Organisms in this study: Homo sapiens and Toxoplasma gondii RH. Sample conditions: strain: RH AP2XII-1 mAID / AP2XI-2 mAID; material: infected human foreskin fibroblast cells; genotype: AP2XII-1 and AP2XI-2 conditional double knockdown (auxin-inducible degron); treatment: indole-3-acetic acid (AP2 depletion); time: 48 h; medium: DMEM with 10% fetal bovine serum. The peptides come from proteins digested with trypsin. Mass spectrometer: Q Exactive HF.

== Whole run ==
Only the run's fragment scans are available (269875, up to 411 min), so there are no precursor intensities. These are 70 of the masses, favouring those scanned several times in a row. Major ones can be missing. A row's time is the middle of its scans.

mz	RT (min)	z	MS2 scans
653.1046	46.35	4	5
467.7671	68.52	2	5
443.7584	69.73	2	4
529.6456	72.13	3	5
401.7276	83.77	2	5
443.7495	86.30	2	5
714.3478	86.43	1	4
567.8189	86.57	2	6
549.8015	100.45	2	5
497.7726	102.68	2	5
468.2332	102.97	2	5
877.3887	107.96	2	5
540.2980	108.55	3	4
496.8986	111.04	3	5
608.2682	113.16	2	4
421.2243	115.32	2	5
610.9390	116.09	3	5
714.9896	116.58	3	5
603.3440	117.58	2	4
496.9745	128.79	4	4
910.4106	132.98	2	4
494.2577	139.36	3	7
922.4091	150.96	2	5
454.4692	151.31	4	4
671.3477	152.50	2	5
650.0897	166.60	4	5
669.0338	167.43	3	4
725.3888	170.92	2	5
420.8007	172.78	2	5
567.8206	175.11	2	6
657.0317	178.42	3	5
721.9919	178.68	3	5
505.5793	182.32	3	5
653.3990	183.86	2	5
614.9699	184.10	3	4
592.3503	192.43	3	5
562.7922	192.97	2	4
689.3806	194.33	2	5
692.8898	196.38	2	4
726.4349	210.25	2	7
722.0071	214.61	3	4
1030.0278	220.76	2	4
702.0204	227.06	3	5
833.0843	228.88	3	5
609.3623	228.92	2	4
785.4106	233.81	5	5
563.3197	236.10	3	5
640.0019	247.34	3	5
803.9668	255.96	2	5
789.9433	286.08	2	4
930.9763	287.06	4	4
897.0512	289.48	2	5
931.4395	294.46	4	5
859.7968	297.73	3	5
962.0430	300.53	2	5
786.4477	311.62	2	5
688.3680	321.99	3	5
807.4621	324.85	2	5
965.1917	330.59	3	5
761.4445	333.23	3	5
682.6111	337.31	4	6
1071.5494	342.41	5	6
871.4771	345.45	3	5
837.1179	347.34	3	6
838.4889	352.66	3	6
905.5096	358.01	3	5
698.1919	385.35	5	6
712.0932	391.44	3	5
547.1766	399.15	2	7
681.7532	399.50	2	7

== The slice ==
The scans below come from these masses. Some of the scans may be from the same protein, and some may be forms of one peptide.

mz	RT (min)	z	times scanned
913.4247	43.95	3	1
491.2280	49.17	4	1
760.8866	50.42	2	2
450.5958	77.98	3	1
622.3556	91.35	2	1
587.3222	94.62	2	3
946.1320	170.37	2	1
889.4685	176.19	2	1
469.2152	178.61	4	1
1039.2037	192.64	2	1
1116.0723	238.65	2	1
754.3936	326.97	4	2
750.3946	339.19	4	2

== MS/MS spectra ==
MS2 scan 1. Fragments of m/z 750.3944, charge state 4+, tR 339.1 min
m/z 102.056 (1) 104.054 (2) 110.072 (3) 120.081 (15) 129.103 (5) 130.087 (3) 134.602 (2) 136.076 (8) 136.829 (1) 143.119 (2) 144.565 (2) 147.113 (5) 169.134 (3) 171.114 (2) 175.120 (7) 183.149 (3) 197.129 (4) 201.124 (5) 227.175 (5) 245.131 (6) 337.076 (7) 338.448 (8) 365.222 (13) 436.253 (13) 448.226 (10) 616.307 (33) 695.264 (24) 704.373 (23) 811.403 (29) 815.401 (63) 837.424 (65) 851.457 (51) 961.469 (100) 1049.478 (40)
Explained peaks: 147.11 y1 | 365.22 y3 | 436.25 y4 | 851.46 y8 | 961.47 b16²⁺ | 129.10 y1-H2O | 130.09 y1-NH3 | 201.12 y2-NH3 | 704.37 internal PHLQDL | 102.06 Imm-E | 104.05 Imm-M | 110.07 Imm-H | 120.08 Imm-F | 136.08 Imm-Y
Candidates:
1. MPVNHFEIYLSPHLQDLINTTVAFAK: 60%
Protein: Peptidase S15, putative (BN1205_071200, B9PQG3, Toxoplasma gondii), if the peptide is right

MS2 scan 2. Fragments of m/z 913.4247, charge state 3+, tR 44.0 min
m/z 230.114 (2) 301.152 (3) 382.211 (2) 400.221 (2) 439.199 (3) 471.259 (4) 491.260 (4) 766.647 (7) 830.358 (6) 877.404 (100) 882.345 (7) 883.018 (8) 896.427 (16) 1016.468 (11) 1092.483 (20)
Explained peaks: no assignments
Candidates: unknown

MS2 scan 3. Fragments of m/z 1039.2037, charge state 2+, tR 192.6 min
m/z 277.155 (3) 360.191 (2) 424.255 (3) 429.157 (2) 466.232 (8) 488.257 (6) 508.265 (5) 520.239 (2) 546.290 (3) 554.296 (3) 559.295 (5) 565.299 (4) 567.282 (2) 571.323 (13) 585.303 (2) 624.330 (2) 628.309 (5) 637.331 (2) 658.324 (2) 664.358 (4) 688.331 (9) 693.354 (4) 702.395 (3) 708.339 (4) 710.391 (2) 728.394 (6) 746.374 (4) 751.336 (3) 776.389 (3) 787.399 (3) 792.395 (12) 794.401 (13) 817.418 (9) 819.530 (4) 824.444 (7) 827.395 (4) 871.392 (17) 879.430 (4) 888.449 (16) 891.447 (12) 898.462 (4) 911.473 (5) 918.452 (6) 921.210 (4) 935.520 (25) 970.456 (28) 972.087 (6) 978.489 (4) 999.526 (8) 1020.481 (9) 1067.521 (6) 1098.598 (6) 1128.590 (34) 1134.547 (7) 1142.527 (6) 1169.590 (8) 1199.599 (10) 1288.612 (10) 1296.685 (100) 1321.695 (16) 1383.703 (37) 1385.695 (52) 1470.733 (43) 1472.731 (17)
Explained peaks: no assignments
Candidates: unassigned
Several fragments fit a peptide of similar m/z: YLLSQSSPAPLTAAEEELR, charge 2, m/z 1038.04; its peaks: 277.16 b2 | 546.29 y4 | 918.45 y8 | 1128.59 y10 | 1296.69 y12 | 1383.70 y13

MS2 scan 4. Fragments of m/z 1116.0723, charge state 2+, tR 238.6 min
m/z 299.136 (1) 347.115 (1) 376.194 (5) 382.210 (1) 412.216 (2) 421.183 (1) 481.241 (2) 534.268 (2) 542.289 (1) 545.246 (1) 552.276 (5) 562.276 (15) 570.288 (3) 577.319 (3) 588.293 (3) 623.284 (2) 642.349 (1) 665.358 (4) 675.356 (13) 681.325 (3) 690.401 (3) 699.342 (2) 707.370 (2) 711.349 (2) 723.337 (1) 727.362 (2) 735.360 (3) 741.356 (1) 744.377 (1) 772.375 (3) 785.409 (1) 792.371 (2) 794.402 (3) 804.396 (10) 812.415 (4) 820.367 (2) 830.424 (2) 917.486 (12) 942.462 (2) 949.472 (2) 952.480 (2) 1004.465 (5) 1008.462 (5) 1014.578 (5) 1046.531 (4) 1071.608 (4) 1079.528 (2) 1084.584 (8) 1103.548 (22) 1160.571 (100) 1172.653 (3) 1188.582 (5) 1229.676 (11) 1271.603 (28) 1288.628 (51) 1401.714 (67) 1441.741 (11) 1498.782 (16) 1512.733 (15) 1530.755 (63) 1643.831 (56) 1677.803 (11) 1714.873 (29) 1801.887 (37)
Explained peaks: 376.19 y3 | 562.28 y4 | 675.36 y5 | 804.40 y6 | 917.49 y7 | 1046.53 y8 | 1103.55 y9 | 1160.57 y10 | 1288.63 y11 | 1401.71 y12 | 1530.76 y13 | 1643.83 y14 | 1714.87 y15 | 1801.89 y16 | 588.29 b7 | 830.42 b9 | 545.25 y4-NH3 | 1271.60 y11-NH3 | 1512.73 y13-H2O | 299.14 b4-H2O | 412.22 b5-H2O | 570.29 b7-H2O | 812.42 b9-H2O
Candidates:
1. GASTLSALELQGGELEIWSNR: 99%
Protein: Peptidase S15, putative (BN1205_071200, B9PQG3, Toxoplasma gondii)
Probably co-isolated: KIWC[Carbamidomethyl]FGPDGTGPNILTDITK, charge 2, m/z 1117.07; its peaks: 577.32 y5 | 690.40 y6 | 735.36 b5 | 1004.47 b8 | 1014.58 y9 | 1071.61 y10 | 1172.65 y11 | 1229.68 y12 | 1498.78 y15

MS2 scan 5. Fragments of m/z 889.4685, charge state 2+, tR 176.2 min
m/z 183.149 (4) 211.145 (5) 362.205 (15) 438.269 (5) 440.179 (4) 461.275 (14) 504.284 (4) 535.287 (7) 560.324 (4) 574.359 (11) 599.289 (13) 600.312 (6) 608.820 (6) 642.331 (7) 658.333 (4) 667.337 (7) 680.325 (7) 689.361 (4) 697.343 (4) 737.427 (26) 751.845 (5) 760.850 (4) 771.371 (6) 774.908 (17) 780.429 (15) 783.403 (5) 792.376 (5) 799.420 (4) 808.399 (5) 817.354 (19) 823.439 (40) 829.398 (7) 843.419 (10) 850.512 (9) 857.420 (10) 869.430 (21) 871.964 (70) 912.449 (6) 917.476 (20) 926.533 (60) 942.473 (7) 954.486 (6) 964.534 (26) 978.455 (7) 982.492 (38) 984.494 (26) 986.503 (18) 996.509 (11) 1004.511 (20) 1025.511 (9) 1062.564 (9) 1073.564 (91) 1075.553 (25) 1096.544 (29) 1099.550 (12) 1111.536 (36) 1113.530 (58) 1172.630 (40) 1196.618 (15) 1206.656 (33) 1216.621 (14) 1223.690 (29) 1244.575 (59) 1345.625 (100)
Explained peaks: no assignments
Candidates: not identified

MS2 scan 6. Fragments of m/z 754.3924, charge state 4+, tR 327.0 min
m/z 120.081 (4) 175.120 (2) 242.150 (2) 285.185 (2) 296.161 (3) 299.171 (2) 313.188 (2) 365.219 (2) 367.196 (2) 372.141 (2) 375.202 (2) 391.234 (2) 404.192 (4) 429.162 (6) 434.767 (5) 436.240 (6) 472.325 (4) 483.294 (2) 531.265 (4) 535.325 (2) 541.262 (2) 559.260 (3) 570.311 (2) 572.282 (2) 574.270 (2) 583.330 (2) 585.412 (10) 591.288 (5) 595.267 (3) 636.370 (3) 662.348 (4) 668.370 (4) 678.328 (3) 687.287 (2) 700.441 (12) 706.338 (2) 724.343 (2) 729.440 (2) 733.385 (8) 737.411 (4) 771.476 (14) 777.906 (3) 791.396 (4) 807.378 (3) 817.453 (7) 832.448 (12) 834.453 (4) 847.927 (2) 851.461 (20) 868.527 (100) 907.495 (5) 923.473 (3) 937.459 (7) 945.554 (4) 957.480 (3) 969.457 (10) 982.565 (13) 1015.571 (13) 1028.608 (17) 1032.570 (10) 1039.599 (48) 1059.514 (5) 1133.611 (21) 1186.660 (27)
Explained peaks: 365.22 y3 | 535.33 y5 | 636.37 y6 | 737.41 y7 | 851.46 y8 | 834.45 y15²⁺ | 595.27 b5 | 574.27 b9²⁺ | 847.93 b14²⁺ | 969.46 b16²⁺ | 531.27 b5-CH4SO | 807.38 b7-CH4SO | 120.08 Imm-F
Candidates:
1. M[Oxidation]PVNHFEIYLSPHLQDLINTTVAFAK: 90%
Protein: Peptidase S15, putative (BN1205_071200, B9PQG3, Toxoplasma gondii)
Probably co-isolated: AVAGLAAGGLGSFFGNPADLALIR, charge 3, m/z 753.42; its peaks: 175.12 y1 | 242.15 b3 | 299.17 b4 | 472.33 y4 | 483.29 b6 | 585.41 y5 | 668.37 b9 | 771.48 y7 | 868.53 y8 | 982.57 y9 | 1186.66 y11

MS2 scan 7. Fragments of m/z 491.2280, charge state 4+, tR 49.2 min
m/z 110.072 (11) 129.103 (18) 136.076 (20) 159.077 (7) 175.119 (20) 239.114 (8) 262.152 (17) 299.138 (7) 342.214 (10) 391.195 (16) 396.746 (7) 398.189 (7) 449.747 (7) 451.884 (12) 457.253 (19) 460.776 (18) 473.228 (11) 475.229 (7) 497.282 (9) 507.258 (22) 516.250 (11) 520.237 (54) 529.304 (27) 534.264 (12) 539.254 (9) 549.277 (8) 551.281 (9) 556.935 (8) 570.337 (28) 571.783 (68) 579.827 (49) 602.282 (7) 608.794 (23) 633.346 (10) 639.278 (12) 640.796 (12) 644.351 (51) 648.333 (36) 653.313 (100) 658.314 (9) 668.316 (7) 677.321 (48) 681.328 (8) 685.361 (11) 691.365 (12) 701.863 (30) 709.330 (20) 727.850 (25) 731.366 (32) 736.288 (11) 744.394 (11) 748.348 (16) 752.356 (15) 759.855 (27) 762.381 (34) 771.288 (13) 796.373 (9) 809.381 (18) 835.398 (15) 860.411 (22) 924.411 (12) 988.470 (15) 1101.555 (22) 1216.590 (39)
Explained peaks: 175.12 y1 | 262.15 y2 | 391.20 y3 | 520.24 y4 | 648.33 y5 | 398.19 y6²⁺ | 924.41 y7 | 640.80 y10²⁺ | 709.33 y11²⁺ | 759.86 y12²⁺ | 809.38 y13²⁺ | 159.08 b2 | 731.37 y6-CH4SO | 860.41 y7-CH4SO | 988.47 y8-CH4SO | 1101.56 y9-CH4SO | 1216.59 y10-CH4SO | 608.79 y10-CH4SO²⁺ | 677.32 y11-CH4SO²⁺ | 727.85 y12-CH4SO²⁺ | 475.23 p-CH4SO⁴⁺ | 110.07 Imm-H
Candidates:
1. GTADVTHDLQEM[Oxidation]KEESR: 99%
Protein: Solute carrier family 2, facilitated glucose transporter member 1 (SLC2A1, P11166, Homo sapiens)

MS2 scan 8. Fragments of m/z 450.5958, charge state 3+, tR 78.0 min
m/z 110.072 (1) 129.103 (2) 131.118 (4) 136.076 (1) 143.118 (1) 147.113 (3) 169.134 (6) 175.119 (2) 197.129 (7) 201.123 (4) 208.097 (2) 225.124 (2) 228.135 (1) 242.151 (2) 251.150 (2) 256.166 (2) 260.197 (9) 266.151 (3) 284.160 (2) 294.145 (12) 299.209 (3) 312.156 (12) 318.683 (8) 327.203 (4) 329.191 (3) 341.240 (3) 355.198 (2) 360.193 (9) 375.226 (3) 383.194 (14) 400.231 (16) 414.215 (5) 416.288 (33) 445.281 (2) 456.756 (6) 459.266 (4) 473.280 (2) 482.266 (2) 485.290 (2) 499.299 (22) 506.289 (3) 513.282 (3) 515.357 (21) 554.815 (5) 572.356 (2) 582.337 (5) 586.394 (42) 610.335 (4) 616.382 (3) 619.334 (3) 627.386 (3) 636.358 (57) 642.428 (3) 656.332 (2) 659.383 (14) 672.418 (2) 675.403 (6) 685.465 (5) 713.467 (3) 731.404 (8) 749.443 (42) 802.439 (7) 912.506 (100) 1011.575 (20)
Explained peaks: 175.12 y1 | 329.19 y3 | 400.23 y4 | 499.30 y5 | 636.36 y6 | 318.68 y6²⁺ | 749.44 y7 | 375.23 y7²⁺ | 912.51 y8 | 456.76 y8²⁺ | 1011.58 y9 | 506.29 y9²⁺ | 554.82 y10²⁺ | 242.15 b2 | 619.33 y6-NH3 | 610.34 y11-NH3²⁺ | 225.12 b2-NH3 | 169.13 internal PV-CO | 197.13 internal PV | 228.14 internal VAG | 251.15 internal LH | 360.19 internal PVY | 414.22 internal YLH | 473.28 internal PVYL | 513.28 internal VYLH | 110.07 Imm-H | 136.08 Imm-Y
Candidates:
1. LQPVYLHVAGPR: 99%
Protein: Peptidase S15, putative (BN1205_071200, B9PQG3, Toxoplasma gondii)

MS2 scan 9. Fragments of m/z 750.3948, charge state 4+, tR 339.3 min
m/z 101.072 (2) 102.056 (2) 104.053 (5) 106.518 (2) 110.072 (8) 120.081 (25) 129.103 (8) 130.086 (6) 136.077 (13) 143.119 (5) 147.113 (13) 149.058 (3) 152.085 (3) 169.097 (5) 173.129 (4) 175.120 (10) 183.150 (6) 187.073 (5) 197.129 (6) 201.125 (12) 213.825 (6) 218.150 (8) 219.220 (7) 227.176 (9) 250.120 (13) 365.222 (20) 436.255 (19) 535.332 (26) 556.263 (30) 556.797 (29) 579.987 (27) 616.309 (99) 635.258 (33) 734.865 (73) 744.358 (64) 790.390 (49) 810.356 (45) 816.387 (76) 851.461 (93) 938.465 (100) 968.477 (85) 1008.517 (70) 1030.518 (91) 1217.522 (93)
Compared with scan 6, the neutral mass is about 15.99 Da lighter. Recurring here: that scan's y3, y5 and y8.
Explained peaks: 147.11 y1 | 218.15 y2 | 365.22 y3 | 436.26 y4 | 535.33 y5 | 851.46 y8 | 968.48 b8 | 129.10 y1-H2O | 130.09 y1-NH3 | 201.13 y2-NH3 | 101.07 Imm-Q | 102.06 Imm-E | 104.05 Imm-M | 110.07 Imm-H | 120.08 Imm-F | 136.08 Imm-Y
Candidates:
1. MPVNHFEIYLSPHLQDLINTTVAFAK: 90%
Protein: Peptidase S15, putative (BN1205_071200, B9PQG3, Toxoplasma gondii)

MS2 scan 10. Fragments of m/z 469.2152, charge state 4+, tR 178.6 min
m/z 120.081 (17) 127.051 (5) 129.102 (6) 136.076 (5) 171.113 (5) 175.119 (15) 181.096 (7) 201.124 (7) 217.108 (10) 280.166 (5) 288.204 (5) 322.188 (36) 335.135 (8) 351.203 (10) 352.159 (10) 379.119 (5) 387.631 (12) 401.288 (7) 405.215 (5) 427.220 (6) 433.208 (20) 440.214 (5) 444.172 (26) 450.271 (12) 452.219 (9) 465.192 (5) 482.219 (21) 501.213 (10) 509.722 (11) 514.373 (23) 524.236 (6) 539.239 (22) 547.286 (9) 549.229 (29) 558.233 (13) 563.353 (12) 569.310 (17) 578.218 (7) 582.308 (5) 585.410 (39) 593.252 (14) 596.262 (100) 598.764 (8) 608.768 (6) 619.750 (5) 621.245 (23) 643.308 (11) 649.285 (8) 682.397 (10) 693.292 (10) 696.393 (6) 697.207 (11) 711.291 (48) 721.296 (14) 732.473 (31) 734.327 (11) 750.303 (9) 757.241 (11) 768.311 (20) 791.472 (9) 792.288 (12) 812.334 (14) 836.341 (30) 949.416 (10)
Explained peaks: no assignments
Candidates: not identified

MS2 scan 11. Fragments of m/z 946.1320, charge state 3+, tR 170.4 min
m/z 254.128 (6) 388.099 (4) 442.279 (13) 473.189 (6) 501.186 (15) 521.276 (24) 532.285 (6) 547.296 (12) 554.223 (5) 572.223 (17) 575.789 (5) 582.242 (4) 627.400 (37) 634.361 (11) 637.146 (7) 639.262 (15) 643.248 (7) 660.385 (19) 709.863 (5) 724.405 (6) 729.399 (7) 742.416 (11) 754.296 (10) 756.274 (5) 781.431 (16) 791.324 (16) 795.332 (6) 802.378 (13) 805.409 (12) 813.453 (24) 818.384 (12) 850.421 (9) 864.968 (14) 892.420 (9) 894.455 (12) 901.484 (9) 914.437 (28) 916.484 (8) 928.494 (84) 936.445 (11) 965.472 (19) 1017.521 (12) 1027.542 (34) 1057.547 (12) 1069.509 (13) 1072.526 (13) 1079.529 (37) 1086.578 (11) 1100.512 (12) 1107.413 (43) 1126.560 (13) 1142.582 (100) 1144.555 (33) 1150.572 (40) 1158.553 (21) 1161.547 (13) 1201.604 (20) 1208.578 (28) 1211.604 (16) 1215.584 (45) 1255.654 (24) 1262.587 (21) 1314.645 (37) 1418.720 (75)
Explained peaks: no assignments
Candidates: unidentified

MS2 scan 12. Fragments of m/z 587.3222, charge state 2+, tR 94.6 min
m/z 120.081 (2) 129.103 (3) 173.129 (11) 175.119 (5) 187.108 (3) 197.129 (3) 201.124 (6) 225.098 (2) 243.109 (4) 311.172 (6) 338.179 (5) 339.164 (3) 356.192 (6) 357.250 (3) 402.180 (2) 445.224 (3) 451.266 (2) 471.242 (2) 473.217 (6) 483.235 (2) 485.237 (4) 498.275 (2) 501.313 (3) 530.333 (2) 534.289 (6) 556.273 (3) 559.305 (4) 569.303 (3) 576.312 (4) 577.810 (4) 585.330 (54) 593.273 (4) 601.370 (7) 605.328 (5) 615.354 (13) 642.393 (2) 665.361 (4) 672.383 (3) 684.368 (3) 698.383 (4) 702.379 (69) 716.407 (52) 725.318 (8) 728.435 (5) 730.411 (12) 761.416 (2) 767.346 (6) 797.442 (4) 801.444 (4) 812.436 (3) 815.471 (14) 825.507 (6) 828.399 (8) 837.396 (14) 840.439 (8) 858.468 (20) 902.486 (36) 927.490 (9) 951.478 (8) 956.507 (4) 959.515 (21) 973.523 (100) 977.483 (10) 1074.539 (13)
Explained peaks: 175.12 y1 | 501.31 y5 | 615.35 y6 | 716.41 y7 | 902.49 y8 | 973.52 y9 | 201.12 b2 | 173.13 a2 | 402.18 internal WTN | 473.22 internal AWTN
Candidates:
1. TVAWTNALAAR: 99%
Protein: Peptidase S15, putative (BN1205_071200, B9PQG3, Toxoplasma gondii)

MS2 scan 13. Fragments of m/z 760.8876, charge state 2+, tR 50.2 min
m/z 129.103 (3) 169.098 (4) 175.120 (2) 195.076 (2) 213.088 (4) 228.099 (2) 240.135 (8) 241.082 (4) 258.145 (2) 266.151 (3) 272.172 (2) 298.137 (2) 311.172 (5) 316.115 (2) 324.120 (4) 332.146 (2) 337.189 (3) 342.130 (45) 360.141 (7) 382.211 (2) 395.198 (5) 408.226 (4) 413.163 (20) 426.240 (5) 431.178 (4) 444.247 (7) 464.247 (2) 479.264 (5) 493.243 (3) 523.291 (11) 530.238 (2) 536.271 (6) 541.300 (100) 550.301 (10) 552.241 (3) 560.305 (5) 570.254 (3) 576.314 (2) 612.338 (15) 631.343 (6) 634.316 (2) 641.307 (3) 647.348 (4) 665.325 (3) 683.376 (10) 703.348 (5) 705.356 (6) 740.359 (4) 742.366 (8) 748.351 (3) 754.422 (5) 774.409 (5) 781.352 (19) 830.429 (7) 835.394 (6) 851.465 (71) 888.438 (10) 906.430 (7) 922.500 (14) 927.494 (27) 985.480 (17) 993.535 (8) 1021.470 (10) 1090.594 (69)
Explained peaks: 444.25 y4 | 541.30 y5 | 612.34 y6 | 683.38 y7 | 851.47 y9 | 426.24 y9²⁺ | 922.50 y10 | 993.54 y11 | 1090.59 y12 | 360.14 b3 | 431.18 b4 | 129.10 y1-H2O | 258.15 y2-H2O | 523.29 y5-H2O | 241.08 b2-H2O | 342.13 b3-H2O | 332.15 a3 | 169.10 internal AP | 240.14 internal APA | 266.15 internal APP | 311.17 internal APAA | 337.19 internal PAAP | 408.23 internal PAAPA | 479.26 internal PAAPAA
Candidates:
1. [Acetyl]-SETAPAAPAAAPPAEK: 99%
Protein: Histone H1.2 (H1-2, P16403, Homo sapiens)

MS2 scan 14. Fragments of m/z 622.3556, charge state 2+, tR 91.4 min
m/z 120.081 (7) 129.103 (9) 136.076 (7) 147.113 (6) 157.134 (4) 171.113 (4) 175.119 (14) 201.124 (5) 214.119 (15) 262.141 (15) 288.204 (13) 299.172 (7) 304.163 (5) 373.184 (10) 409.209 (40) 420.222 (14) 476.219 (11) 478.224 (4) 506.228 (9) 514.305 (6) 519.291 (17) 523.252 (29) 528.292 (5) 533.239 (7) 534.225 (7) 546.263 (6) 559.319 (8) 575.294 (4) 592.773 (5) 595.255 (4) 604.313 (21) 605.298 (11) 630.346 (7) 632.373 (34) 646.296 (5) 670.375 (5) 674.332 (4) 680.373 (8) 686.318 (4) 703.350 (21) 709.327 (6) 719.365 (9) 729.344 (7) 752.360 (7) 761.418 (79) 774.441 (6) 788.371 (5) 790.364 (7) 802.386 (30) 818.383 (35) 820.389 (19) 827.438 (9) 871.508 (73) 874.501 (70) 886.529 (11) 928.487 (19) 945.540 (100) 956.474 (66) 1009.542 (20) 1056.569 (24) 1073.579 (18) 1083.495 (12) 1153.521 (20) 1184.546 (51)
Explained peaks: 175.12 y1 | 420.22 y4 | 519.29 y5 | 632.37 y6 | 761.42 y7 | 874.50 y8 | 945.54 y9 | 171.11 b2 | 299.17 b3 | 1056.57 y10-NH3 | 528.29 y10-H2O²⁺
Candidates:
1. VAQALELVSSAR: 99%
Protein: Polynucleotide adenylyltransferase (BN1205_105840, A0A0F7V4J3, Toxoplasma gondii)
Probably co-isolated: ALQSLAVTQHDQVWDR, charge 3, m/z 622.99; its peaks: 575.29 y4 | 703.35 y5 | 818.38 y6 | 1083.50 y8 | 1184.55 y9

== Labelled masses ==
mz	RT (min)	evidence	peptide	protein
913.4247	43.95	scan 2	no label	-
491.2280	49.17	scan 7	GTADVTHDLQEM[Oxidation]KEESR	SLC2A1
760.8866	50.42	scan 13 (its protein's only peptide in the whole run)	[Acetyl]-SETAPAAPAAAPPAEK	H1-2 (rests on one peptide)
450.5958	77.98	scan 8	LQPVYLHVAGPR	Peptidase S15, putative (B9PQG3)
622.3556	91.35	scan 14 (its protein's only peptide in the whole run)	VAQALELVSSAR	Polynucleotide adenylyltransferase (A0A0F7V4J3) (rests on one peptide)
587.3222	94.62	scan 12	TVAWTNALAAR	Peptidase S15, putative (B9PQG3)
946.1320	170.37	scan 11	no label	-
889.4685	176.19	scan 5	no label	-
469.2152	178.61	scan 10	no label	-
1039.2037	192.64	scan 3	no label	-
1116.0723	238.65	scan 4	GASTLSALELQGGELEIWSNR	Peptidase S15, putative (B9PQG3)
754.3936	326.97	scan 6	M[Oxidation]PVNHFEIYLSPHLQDLINTTVAFAK	Peptidase S15, putative (B9PQG3)
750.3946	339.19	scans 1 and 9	MPVNHFEIYLSPHLQDLINTTVAFAK	Peptidase S15, putative (B9PQG3)

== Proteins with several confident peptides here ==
- Scans 4, 6, 8, 9 and 12: 4 peptides of Peptidase S15, putative (BN1205_071200, B9PQG3, Toxoplasma gondii). These scans cover residues 245-277, 284-294 and 365-390 of its 412 residues. Scan 1 may belong here too.